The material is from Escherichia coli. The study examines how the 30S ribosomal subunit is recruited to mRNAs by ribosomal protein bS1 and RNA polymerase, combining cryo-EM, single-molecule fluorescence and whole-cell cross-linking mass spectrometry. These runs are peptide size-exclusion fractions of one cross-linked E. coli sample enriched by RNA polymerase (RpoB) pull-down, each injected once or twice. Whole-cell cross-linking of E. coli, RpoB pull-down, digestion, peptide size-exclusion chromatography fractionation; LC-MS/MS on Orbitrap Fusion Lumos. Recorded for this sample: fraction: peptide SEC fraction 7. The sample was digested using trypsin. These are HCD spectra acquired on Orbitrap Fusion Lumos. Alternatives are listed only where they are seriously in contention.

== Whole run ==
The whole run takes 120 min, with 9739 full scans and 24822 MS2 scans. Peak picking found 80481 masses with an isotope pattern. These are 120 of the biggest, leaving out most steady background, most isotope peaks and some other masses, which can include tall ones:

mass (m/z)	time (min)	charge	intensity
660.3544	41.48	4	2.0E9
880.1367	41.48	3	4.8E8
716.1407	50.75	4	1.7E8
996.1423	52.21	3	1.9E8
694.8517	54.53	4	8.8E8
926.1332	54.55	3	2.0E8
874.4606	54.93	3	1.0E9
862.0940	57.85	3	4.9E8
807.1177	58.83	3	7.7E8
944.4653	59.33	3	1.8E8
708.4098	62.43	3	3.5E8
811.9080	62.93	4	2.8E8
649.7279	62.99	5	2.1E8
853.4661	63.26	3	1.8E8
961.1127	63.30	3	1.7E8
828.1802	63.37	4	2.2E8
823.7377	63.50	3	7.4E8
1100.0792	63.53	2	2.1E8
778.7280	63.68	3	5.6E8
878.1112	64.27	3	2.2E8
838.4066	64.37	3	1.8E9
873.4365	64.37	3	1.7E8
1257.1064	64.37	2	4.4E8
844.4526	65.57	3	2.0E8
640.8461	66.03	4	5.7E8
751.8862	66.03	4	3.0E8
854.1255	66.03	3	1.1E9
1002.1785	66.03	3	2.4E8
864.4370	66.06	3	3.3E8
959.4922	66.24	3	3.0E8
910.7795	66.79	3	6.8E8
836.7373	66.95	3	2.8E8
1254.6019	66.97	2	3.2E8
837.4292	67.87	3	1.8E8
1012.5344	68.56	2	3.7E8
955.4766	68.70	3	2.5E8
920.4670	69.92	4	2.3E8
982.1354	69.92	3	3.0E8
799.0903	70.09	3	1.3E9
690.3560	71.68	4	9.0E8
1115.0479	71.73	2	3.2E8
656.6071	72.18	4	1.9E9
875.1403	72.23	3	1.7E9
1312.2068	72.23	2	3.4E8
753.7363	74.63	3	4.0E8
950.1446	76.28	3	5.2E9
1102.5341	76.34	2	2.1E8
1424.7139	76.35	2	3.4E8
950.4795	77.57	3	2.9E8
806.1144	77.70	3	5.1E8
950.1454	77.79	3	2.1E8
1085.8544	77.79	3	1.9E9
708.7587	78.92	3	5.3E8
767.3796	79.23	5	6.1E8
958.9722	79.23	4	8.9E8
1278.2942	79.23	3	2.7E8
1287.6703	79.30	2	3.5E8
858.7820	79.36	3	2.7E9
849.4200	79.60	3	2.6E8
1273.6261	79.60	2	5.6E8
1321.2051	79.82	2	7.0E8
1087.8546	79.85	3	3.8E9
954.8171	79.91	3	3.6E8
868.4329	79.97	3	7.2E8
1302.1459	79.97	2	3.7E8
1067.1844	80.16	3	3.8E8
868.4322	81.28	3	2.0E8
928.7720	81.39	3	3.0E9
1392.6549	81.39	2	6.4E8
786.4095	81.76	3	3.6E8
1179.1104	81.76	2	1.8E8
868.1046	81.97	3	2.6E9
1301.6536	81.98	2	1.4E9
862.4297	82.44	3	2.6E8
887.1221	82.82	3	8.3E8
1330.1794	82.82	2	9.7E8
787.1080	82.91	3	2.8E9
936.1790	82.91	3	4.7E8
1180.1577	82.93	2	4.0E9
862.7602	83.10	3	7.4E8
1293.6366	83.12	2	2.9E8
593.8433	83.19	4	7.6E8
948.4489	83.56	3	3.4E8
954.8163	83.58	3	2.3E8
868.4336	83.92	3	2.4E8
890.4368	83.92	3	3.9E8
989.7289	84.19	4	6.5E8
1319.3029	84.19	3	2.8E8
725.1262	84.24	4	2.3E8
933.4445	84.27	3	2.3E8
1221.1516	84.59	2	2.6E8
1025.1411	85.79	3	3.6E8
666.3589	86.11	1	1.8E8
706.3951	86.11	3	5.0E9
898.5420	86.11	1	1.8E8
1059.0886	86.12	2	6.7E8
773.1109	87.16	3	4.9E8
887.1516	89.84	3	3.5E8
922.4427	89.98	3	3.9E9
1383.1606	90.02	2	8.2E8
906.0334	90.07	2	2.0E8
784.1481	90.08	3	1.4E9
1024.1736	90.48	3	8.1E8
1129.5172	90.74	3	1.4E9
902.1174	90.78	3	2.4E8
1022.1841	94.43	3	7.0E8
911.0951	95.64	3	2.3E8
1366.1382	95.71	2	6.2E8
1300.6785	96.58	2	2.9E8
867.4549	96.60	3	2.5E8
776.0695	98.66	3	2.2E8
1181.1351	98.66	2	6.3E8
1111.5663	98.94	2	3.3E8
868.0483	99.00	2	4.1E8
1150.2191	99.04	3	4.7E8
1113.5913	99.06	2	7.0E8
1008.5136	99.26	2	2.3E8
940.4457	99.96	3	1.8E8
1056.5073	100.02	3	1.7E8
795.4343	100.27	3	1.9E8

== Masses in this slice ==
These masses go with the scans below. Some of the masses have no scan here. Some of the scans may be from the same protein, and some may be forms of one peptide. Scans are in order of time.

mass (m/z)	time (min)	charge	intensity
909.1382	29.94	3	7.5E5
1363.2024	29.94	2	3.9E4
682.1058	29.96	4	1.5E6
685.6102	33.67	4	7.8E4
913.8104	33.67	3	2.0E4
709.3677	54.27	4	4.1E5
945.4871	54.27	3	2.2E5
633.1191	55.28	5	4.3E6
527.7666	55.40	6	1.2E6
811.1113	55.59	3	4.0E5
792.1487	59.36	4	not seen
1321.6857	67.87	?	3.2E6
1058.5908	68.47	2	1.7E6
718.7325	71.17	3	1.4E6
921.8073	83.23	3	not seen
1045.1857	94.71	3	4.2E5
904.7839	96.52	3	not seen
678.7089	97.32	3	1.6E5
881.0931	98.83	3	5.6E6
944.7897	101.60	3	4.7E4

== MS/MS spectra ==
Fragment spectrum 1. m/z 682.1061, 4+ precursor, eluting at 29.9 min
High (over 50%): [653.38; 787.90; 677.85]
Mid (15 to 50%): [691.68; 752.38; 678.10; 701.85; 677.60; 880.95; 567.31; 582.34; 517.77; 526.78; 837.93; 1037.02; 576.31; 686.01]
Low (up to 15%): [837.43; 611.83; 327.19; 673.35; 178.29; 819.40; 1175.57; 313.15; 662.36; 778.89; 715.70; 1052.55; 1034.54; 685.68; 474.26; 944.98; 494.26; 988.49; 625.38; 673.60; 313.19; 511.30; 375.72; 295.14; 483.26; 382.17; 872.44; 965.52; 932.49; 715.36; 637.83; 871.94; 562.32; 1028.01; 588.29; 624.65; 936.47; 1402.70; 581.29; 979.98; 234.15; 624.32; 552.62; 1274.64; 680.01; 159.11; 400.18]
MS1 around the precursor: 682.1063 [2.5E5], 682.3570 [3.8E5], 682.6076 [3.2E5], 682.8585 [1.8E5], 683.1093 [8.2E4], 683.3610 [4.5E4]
Top candidate: SRAPVAAPSQSVATGAVNEIHTSPYSK
ID confidence: 99%
Protein: Sulfite reductase [NADPH] flavoprotein alpha-component (cysJ, P38038)
Annotated peaks:
653.38,b7
787.90,y15++
677.85,precursor-NH3++++
691.68,y20+++
752.38,y14++
678.10,precursor-NH3++++ 13C
701.85,y13++
677.60,precursor-H2O++++
880.95,y17++
567.31,b12-H2O++
582.34,b6
517.77,b11-H2O++
526.78,b11++
837.93,y16++ 13C
1037.02,y20++
576.31,b12++
837.43,y16++
611.83,b13++
327.19,b7++
673.35,y12++
819.40,y7
1175.57,y10
313.15,int(PSQ)
662.36,b14++
778.89,y15-H2O++
715.70,y21+++ 13C
1052.55,b11
1034.54,b11-H2O
474.26,b10-H2O++
944.98,y18++
494.26,y4
988.49,y19++
625.38,a7
511.30,b5
375.72,b8++
295.14,int(PSQ-H2O)
483.26,b10++
872.44,y17-H2O++ 13C
965.52,b10
932.49,y8
715.36,y21+++
637.83,y11++
871.94,y17-H2O++
1028.01,y20-H2O++
588.29,y10++
936.47,y18-NH3++
1402.70,y13
581.29,y5
979.98,y19-NH3++
234.15,y2
1274.64,y11
400.18,int(PSQS)

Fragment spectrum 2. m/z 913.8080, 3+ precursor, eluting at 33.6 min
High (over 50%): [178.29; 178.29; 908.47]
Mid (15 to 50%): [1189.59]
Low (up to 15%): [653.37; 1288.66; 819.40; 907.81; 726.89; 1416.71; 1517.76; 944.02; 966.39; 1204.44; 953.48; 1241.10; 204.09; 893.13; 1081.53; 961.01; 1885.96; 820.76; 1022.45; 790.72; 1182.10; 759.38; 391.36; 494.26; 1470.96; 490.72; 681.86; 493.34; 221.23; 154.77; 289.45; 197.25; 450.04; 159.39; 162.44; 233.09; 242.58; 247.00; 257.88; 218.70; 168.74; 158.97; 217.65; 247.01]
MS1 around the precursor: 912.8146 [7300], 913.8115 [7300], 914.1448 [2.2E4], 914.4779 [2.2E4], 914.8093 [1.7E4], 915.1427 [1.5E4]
Top candidate: SRAPVAAPSQSVATGAVNE[Methyl]IHTSPYSK
ID confidence: 40%
Protein: Sulfite reductase [NADPH] flavoprotein alpha-component (cysJ, P38038), if the peptide is right
Annotated peaks:
1189.59,y10
653.37,b7
1288.66,y11
819.40,y7
907.81,precursor-H2O+++
1416.71,y13
1517.76,y14
961.01,b20++
759.38,y14++
494.26,y4
681.86,b15-H2O++

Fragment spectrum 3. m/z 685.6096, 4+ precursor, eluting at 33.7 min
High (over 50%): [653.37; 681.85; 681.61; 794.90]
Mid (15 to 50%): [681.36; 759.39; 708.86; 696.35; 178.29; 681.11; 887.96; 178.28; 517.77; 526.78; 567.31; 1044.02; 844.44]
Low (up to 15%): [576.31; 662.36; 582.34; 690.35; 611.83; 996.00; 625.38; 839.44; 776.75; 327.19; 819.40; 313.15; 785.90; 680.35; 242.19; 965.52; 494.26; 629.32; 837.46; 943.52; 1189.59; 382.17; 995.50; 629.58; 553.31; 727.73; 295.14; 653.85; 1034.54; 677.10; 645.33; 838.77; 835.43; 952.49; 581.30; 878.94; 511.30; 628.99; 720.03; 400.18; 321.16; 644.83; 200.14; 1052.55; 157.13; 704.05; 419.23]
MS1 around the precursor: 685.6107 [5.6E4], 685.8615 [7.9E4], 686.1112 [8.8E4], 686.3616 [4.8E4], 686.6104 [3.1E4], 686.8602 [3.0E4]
Relative to scan 1, this peptide measures about 14.01 Da heavier. The peaks in common include that scan's b11, b11++, b12++, b13++, b14++, y4, y5 and y7. Shifted by that mass, divided by the ion's charge: scan 1's y10 to 1189.59, y11++ to 644.83, y12++ to 680.35, y13++ to 708.86, y14++ to 759.39.
Top candidate: SRAPVAAPSQSVATGAVNE[Methyl]IHTSPYSK
ID confidence: 85%
Protein: Sulfite reductase [NADPH] flavoprotein alpha-component (cysJ, P38038)
Annotated peaks:
653.37,b7
681.85,precursor-NH3++++ 13C2
681.61,precursor-NH3++++ 13C
794.90,y15++
681.36,precursor-NH3++++
759.39,y14++
708.86,y13++
696.35,y20+++
681.11,precursor-H2O++++
887.96,y17++
517.77,b11-H2O++
526.78,b11++
567.31,b12-H2O++
1044.02,y20++
844.44,y16++
576.31,b12++
662.36,b14++
582.34,b6
611.83,b13++
996.00,y19++ 13C
625.38,a7
327.19,b7++
819.40,y7
313.15,int(PSQ)
785.90,y15-H2O++
680.35,y12++
965.52,b10
494.26,y4
837.46,b9
1189.59,y10
995.50,y19++
295.14,int(PSQ-H2O)
1034.54,b11-H2O
645.33,y11++ 13C
835.43,y16-H2O++
581.30,y5
878.94,y17-H2O++
511.30,b5
720.03,y21+++
400.18,int(PSQS)
644.83,y11++
1052.55,b11
419.23,b9++

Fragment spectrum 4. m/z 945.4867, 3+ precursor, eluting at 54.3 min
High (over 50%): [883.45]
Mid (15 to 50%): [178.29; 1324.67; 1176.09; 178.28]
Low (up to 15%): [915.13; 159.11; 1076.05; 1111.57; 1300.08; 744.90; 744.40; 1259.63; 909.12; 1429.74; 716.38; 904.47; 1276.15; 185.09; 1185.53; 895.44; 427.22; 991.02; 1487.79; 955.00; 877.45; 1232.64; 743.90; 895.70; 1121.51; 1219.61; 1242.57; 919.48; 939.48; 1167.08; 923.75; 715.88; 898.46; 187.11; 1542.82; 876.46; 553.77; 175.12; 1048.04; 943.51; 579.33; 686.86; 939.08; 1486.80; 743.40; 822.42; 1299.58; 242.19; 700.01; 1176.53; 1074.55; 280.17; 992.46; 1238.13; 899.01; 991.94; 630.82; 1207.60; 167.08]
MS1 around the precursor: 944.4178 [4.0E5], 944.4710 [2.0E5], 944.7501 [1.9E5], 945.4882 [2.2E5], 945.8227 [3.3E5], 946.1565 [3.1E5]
Top candidate: SVPSIEAGNAASHAIGLGQMNLHGYLAR
ID confidence: 99%
Protein: Ribonucleoside-diphosphate reductase 2 subunit alpha (nrdE, P39452)
Annotated peaks:
883.45,y26+++
1324.67,y26++
1176.09,y23++
159.11,a2
1076.05,y21++
1111.57,y22++
1259.63,y11
1429.74,y13
716.38,y6
1276.15,y25++
427.22,int(PSIE)
955.00,y18++
1232.64,y24++
919.48,y17++
939.48,precursor-H2O+++
1167.08,y23-H2O++
187.11,b2
1542.82,y14
175.12,y1
943.51,y8
579.33,y5
686.86,y12++
1074.55,y9

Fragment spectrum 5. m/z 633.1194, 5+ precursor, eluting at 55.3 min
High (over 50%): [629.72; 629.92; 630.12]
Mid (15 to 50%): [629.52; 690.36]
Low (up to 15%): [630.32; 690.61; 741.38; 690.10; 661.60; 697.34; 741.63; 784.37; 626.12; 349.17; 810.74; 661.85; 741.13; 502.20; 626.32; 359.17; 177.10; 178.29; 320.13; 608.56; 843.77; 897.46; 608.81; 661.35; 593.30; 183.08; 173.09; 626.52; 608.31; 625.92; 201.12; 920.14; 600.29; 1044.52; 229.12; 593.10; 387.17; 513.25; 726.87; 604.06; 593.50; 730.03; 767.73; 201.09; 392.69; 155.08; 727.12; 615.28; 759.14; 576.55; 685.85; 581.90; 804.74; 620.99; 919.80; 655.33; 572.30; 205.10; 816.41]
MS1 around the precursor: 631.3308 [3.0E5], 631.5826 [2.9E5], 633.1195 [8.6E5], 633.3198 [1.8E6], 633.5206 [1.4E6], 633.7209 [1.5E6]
Top candidate: EAGFDLVELHSAHGYLLHQFLSPSSNHR
ID confidence: 90%
Protein: N-ethylmaleimide reductase (nemA, P77258)
Annotated peaks:
629.72,precursor-NH3^5
629.92,precursor-NH3^5 13C
630.12,precursor-NH3^5 13C2
629.52,precursor-H2O^5
630.32,precursor-NH3^5 13C3
697.34,y6
784.37,y7
349.17,y6++
810.74,y21+++
502.20,b5-H2O
177.10,int(GF-CO)
320.13,int(GFD)
843.77,y22+++
897.46,y8
593.30,y26^5 13C
183.08,b2-H2O
173.09,a2
201.12,int(LS)
920.14,y24+++ 13C
600.29,y5
1044.52,y9
229.12,int(DL)
593.10,y26^5
387.17,b4-H2O
513.25,y4
593.50,y26^5 13C2
730.03,y19+++
767.73,y20+++
201.09,b2
392.69,y7++
615.28,b6-H2O
919.80,y24+++
655.33,y11++
205.10,int(GF)

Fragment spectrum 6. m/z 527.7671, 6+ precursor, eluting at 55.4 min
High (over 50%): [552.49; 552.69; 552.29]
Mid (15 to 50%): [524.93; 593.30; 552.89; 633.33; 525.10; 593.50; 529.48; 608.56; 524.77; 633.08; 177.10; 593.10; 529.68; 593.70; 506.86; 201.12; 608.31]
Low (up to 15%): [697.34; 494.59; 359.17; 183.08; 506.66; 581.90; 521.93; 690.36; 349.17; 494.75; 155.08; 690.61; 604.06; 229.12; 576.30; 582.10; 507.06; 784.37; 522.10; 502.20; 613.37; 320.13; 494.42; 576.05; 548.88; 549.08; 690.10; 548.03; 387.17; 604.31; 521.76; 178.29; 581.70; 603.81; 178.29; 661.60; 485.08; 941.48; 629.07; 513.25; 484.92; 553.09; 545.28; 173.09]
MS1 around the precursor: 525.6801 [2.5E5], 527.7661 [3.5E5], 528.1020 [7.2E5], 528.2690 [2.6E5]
Same neutral mass as scan 5, at another charge and at about the same time. Recurring here: that scan's y4, y6, y6++ and y7.
Top candidate: EAGFDLVELHSAHGYLLHQFLSPSSNHR
ID confidence: 60%
Protein: N-ethylmaleimide reductase (nemA, P77258), if the peptide is right
Annotated peaks:
524.93,precursor-NH3^6
525.10,precursor-NH3^6 13C
524.77,precursor-H2O^6
697.34,y6
494.59,y26^6 13C
183.08,b2-H2O
349.17,y6++
494.75,y26^6 13C2
784.37,y7
502.20,b5-H2O
494.42,y26^6
387.17,b4-H2O
485.08,y25^6 13C
513.25,y4
484.92,y25^6
173.09,a2

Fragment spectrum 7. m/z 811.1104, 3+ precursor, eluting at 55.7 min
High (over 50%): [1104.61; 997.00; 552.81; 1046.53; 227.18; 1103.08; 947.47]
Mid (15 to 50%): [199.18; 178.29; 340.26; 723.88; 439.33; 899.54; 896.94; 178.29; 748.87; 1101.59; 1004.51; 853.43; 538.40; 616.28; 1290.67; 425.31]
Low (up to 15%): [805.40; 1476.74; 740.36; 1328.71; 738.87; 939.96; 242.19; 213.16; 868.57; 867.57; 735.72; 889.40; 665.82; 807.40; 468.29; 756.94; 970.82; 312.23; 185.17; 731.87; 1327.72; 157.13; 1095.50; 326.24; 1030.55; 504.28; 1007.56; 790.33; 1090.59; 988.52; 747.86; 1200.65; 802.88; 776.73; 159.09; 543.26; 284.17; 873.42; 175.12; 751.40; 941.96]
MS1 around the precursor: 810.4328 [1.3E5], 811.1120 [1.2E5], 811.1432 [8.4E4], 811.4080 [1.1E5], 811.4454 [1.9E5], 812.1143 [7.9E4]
Top candidate: LLIVVTSTQGEGEPPEE[Methyl]AVALHK
ID confidence: 45%
Competing matches: LLIVVTSTQGEGEPPE[Methyl]EAVALHK, 40%
Localization is not certain.
Protein: Sulfite reductase [NADPH] flavoprotein alpha-component (cysJ, P38038)
Annotated peaks, taking the likeliest candidate:
1104.61,y10
997.00,y19++
552.81,y10++
1046.53,y20++
227.18,b2
1103.08,y21++
947.47,y18++
199.18,a2
340.26,b3
439.33,b4
896.94,y17++
853.43,y16++
538.40,b5
1290.67,y12
425.31,int(LIVV)
1476.74,y14
1328.71,b13 13C
738.87,y14++
213.16,int(IV)
735.72,y21+++
468.29,y4
312.23,int(IVV)
185.17,int(IV-CO)
1327.72,b13
326.24,int(LIV)
504.28,y9++
1007.56,y9
284.17,y2

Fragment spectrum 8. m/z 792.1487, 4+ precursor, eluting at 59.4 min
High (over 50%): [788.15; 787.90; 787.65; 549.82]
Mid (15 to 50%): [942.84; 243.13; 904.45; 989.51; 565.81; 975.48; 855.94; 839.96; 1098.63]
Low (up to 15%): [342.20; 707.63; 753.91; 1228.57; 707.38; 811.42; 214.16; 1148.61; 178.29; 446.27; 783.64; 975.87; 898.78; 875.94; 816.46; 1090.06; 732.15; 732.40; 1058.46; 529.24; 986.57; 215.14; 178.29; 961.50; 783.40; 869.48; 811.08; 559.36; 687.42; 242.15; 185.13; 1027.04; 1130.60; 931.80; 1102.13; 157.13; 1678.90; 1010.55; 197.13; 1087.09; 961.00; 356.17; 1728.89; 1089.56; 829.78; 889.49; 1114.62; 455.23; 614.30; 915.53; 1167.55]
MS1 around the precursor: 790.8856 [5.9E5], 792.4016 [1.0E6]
Top candidate: QIMVYTHDSIGLGEDGPTHQAVEQLASLR
ID confidence: 99%
Protein: Transketolase 2 (tktB, P33570)
Annotated peaks:
788.15,precursor-NH3++++ 13C
787.90,precursor-NH3++++
787.65,precursor-H2O++++
904.45,y17++
989.51,y19++
975.48,y27+++
753.91,y14++
1228.57,b11-NH3
811.42,y15++
214.16,a2
446.27,y4
898.78,y25+++
875.94,y16++
816.46,y7
1090.06,y21++ 13C
1058.46,b9-NH3
529.24,b9-H2O++
986.57,y9
961.50,y18++ 13C
559.36,y5
687.42,y6
242.15,b2
185.13,int(LA)
931.80,y26+++
157.13,int(LA-CO)
961.00,y18++
356.17,b3-NH3
1089.56,y21++
1114.62,y10
455.23,b4-NH3
614.30,b11-H2O++
915.53,y8

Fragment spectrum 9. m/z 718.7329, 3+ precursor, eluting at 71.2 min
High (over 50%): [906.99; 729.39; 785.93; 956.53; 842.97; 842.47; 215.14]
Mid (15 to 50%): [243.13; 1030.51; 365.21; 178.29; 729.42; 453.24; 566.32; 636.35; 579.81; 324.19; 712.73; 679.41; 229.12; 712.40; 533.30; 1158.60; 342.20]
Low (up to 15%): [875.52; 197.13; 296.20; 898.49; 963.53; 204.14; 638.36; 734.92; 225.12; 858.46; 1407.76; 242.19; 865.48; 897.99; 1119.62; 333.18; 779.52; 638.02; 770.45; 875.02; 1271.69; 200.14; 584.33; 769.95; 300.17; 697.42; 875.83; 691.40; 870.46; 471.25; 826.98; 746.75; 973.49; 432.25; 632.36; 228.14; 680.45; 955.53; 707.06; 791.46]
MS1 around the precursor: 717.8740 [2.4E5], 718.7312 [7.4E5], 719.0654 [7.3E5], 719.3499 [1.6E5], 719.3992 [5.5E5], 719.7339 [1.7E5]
Top candidate: ELVELLWLKGDEPVTVEGK
ID confidence: 99%
Protein: Sulfite reductase [NADPH] flavoprotein alpha-component (cysJ, P38038)
Annotated peaks:
906.99,y16++
729.39,y13++
785.93,y14++
956.53,y17++
842.97,y15++ 13C
842.47,y15++
215.14,a2
243.13,b2
1030.51,y10
365.21,y7++
729.42,y7
453.24,b4-H2O
566.32,b5-H2O
636.35,y12++
579.81,y11++
324.19,b3-H2O
712.73,precursor-H2O+++
679.41,b6-H2O
229.12,int(VE)
533.30,y5
1158.60,y11
342.20,b3
197.13,int(PV)
898.49,y16-H2O++ 13C
204.14,y2
638.36,y17+++ 13C
225.12,b2-H2O
858.46,y8
1407.76,b12-H2O
242.19,int(LK)
865.48,b7-H2O
897.99,y16-H2O++
333.18,y3
638.02,y17+++
1271.69,y12
584.33,b5
300.17,int(LW)
697.42,b6
471.25,b4
973.49,y9
432.25,y4
632.36,y6

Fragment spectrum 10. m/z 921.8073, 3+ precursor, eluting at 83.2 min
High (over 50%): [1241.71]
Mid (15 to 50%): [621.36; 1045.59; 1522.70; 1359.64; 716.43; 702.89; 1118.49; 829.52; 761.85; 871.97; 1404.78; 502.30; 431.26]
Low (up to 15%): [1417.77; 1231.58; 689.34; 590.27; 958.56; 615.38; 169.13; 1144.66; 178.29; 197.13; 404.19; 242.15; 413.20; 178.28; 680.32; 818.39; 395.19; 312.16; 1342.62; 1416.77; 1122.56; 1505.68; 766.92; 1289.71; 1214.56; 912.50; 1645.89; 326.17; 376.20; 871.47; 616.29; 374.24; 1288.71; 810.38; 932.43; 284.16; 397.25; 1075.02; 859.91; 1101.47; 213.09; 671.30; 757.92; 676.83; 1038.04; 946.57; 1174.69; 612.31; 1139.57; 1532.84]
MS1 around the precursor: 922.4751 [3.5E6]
Top candidate: GAAGFWVENGEIQYPVSEITIAGNLK
ID confidence: 99%
Protein: Metalloprotease PmbA (pmbA, P0AFK1)
Annotated peaks:
1241.71,y12
621.36,y12++
1045.59,y10
1522.70,b14
1359.64,b13
716.43,y7
702.89,y13++
1118.49,b11
829.52,y8
1404.78,y13
502.30,y5
431.26,y4
1231.58,b12
689.34,b7
590.27,b6
958.56,y9
615.38,y6
169.13,int(PV-CO)
1144.66,y11
197.13,int(PV)
404.19,b5
242.15,int(IQ)
413.20,int(PVSE)
818.39,b8
1342.62,b13-NH3
1505.68,b14-NH3
766.92,y14++
1214.56,b12-NH3
376.20,a5
374.24,y3
932.43,b9
284.16,int(PVS)
1101.47,b11-NH3
757.92,y14-H2O++
1038.04,y19++
1532.84,y14

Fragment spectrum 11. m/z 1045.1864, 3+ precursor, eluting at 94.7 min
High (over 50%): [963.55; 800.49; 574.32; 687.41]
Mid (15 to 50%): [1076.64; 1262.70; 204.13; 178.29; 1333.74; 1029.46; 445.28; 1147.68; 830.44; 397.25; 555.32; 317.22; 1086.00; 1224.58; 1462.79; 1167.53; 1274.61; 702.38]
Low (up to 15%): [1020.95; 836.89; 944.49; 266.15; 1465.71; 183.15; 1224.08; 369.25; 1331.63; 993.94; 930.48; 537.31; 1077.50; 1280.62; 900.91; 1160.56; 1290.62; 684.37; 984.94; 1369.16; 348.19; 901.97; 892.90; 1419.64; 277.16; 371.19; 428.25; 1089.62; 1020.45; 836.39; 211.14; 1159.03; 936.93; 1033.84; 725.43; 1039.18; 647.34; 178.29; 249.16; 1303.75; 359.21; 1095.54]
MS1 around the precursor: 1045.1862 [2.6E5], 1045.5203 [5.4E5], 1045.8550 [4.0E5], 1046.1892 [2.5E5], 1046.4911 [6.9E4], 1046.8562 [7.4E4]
Top candidate: VSPIGTFQNTDNGPNEEADALYLIEQLGK
ID confidence: 99%
Protein: N-ethylmaleimide reductase (nemA, P77258)
Annotated peaks:
963.55,y8
800.49,y7
574.32,y5
687.41,y6
1076.64,y9
1262.70,y11
204.13,y2
1333.74,y12
445.28,y4
1147.68,y10
830.44,b8
397.25,b4
555.32,b6
317.22,y3
1462.79,y13
1274.61,b12
702.38,b7
944.49,b9
266.15,b3-H2O
1465.71,y27-NH3++
183.15,int(PI-CO)
369.25,a4
1331.63,b13
930.48,y17++
537.31,b6-H2O
1160.56,b11
684.37,b7-H2O
1369.16,y25++
348.19,int(ALY)
901.97,y16++
277.16,int(LY)
371.19,int(IEQ)
428.25,y4-NH3
211.14,int(PI)
1039.18,precursor-H2O+++
249.16,int(LY-CO)
1095.54,y20++

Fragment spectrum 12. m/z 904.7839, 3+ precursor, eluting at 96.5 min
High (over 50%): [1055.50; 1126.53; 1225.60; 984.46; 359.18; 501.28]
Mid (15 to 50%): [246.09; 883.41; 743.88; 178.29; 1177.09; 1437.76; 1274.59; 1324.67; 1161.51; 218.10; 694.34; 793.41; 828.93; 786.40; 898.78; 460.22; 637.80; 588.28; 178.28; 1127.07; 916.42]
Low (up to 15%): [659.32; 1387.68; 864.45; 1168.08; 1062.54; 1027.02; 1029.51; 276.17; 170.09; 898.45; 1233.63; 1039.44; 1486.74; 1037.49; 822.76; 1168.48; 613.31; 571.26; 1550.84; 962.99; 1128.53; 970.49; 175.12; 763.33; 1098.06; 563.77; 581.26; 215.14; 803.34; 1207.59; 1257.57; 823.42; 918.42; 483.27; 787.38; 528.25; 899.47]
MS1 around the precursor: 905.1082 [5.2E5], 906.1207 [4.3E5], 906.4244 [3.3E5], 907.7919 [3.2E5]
Top candidate: none found

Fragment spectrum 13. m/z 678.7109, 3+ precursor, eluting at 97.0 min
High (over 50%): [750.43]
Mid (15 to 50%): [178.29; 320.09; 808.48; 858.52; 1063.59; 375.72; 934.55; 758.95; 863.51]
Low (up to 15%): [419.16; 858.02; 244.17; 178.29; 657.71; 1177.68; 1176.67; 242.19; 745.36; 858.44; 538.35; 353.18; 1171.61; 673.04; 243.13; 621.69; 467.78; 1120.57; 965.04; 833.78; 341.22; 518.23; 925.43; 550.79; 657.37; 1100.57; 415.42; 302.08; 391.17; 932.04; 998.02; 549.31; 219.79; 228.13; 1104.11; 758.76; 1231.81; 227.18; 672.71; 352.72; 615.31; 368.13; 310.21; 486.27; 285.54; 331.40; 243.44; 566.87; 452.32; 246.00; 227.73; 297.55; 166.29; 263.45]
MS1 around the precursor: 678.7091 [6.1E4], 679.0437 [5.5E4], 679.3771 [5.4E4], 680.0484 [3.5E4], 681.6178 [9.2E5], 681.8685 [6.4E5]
Top candidate: DGM[Oxidation]VVNLLLEAIPDLHLR
ID confidence: 99%
Protein: o-succinylbenzoate synthase (menC, P58484)
Annotated peaks:
750.43,y6
320.09,b3
808.48,y14++
858.52,y15++ 13C
1063.59,y9
375.72,y6++
934.55,y8
758.95,y13++
863.51,y7
419.16,b4
858.02,y15++
657.71,precursor-CH4SO+++ 13C
1177.68,y10 13C
1176.67,y10
745.36,b7
858.44,b8
538.35,y4
1171.61,b11
673.04,precursor-NH3+++
243.13,int(LE)
467.78,y8++
341.22,int(NLL)
518.23,b5
657.37,precursor-CH4SO+++
1100.57,b10
302.08,b3-H2O
391.17,a4
228.13,int(NL)
227.18,int(LL)
672.71,precursor-H2O+++

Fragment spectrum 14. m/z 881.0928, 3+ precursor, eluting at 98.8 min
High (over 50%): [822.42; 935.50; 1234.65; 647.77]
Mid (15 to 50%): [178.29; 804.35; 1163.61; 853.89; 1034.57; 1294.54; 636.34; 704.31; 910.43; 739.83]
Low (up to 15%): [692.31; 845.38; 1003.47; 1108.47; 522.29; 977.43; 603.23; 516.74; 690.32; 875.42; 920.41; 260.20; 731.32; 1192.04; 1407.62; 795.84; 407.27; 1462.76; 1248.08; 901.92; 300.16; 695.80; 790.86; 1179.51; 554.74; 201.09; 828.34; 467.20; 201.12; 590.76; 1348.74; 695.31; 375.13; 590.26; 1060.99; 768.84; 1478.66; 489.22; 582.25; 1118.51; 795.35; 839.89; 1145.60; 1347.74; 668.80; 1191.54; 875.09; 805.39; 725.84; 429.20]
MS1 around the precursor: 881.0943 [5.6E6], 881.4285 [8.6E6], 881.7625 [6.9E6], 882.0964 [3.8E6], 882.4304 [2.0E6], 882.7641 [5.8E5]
Top candidate: ANSGHPGAPMGMADIAEVLWNDFLK
ID confidence: 99%
Protein: Transketolase 2 (tktB, P33570)
Annotated peaks:
822.42,y6
935.50,y7
1234.65,y10
647.77,b14++
804.35,b17++
1163.61,y9
853.89,b18++
1034.57,y8
1294.54,b14
636.34,y5
704.31,b15++
910.43,b19++
739.83,b16++
692.31,b8
845.38,b18-NH3++
1003.47,b20++
1108.47,b12
522.29,y4
977.43,b11
603.23,int(PMGMAD)
875.42,precursor-NH3+++
920.41,b10
260.20,y2
731.32,b16-NH3++
1192.04,b23++ 13C
1407.62,b15
795.84,b17-NH3++
407.27,y3
1462.76,y12
1248.08,b24++
901.92,b19-NH3++
300.16,int(ADI)
695.80,b15-NH3++
1179.51,b13
554.74,b12++
201.09,int(AE)
467.20,b5
590.76,b13++ 13C
1348.74,y11 13C
695.31,b15-H2O++
375.13,int(GMAD)
590.26,b13++
1478.66,b16
489.22,b11++
795.35,b17-H2O++
1145.60,y9-H2O
1347.74,y11
1191.54,b23++
875.09,precursor-H2O+++
805.39,y6-NH3
429.20,int(DIAE)

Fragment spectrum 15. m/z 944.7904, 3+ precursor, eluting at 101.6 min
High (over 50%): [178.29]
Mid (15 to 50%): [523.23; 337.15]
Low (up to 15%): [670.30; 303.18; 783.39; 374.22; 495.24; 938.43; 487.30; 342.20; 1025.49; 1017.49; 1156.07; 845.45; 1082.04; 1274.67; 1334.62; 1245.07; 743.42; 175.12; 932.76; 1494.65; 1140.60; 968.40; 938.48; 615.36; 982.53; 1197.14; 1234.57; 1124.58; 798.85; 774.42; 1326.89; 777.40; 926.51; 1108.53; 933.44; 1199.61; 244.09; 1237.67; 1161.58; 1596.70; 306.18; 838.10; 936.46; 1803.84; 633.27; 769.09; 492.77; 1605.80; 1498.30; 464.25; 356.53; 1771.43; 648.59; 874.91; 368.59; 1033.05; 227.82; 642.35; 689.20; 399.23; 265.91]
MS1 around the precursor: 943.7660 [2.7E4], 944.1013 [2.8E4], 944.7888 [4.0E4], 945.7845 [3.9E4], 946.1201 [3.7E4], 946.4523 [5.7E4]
Top candidate: [Gln->pyro-Glu]-QPQWFILDLLTC[Carbamidomethyl]TSENC[Carbamidomethyl]QQLAQR
ID confidence: 99%
Protein: Uncharacterized oxidoreductase YciK (yciK, P31808)
Annotated peaks:
523.23,b4
337.15,b3
670.30,b5
303.18,y2
783.39,b6
374.22,y3
495.24,a4
487.30,y4
342.20,int(ILD)
1025.49,y17++
1017.49,y8
1082.04,y18++
1334.62,y11
743.42,y6
175.12,y1
1494.65,y12
615.36,y5
1124.58,b9
1237.67,b10

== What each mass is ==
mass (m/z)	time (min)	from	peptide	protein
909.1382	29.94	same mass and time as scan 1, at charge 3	SRAPVAAPSQSVATGAVNEIHTSPYSK	cysJ
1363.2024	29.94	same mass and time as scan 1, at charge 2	SRAPVAAPSQSVATGAVNEIHTSPYSK	cysJ
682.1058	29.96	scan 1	SRAPVAAPSQSVATGAVNEIHTSPYSK	cysJ
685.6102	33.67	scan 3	SRAPVAAPSQSVATGAVNE[Methyl]IHTSPYSK	cysJ
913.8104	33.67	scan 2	SRAPVAAPSQSVATGAVNE[Methyl]IHTSPYSK (only a guess)	cysJ, if the peptide is right
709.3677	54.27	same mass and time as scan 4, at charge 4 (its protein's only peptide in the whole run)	SVPSIEAGNAASHAIGLGQMNLHGYLAR	nrdE (rests on one peptide)
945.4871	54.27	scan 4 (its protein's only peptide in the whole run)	SVPSIEAGNAASHAIGLGQMNLHGYLAR	nrdE (rests on one peptide)
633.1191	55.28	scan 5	EAGFDLVELHSAHGYLLHQFLSPSSNHR	nemA
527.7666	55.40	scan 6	EAGFDLVELHSAHGYLLHQFLSPSSNHR (uncertain)	nemA, if the peptide is right
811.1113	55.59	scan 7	LLIVVTSTQGEGEPPEE[Methyl]AVALHK (site uncertain)	cysJ
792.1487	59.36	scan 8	QIMVYTHDSIGLGEDGPTHQAVEQLASLR	tktB
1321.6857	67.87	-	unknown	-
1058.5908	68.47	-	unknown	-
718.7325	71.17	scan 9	ELVELLWLKGDEPVTVEGK	cysJ
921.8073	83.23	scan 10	GAAGFWVENGEIQYPVSEITIAGNLK	pmbA
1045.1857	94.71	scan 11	VSPIGTFQNTDNGPNEEADALYLIEQLGK	nemA
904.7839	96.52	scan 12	unknown	-
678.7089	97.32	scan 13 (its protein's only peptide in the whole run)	DGM[Oxidation]VVNLLLEAIPDLHLR	menC (rests on one peptide)
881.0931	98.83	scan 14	ANSGHPGAPMGMADIAEVLWNDFLK	tktB
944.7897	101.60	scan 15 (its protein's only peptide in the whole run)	[Gln->pyro-Glu]-QPQWFILDLLTC[Carbamidomethyl]TSENC[Carbamidomethyl]QQLAQR	yciK (rests on one peptide)

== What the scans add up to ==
- Scans 1, 3, 7 and 9: 3 peptides of Sulfite reductase [NADPH] flavoprotein alpha-component (cysJ, P38038). These scans cover residues 111-133, 207-233 and 289-307 of its 599 residues. Scan 2 may belong here too.
- Scans 5 and 11: 2 peptides of N-ethylmaleimide reductase (nemA, P77258). These scans cover residues 173-200 and 235-263 of its 365 residues. Scan 6 may belong here too.
- Scans 8 and 14: 2 peptides of Transketolase 2 (tktB, P33570). These scans cover residues 21-45 and 454-482 of its 667 residues.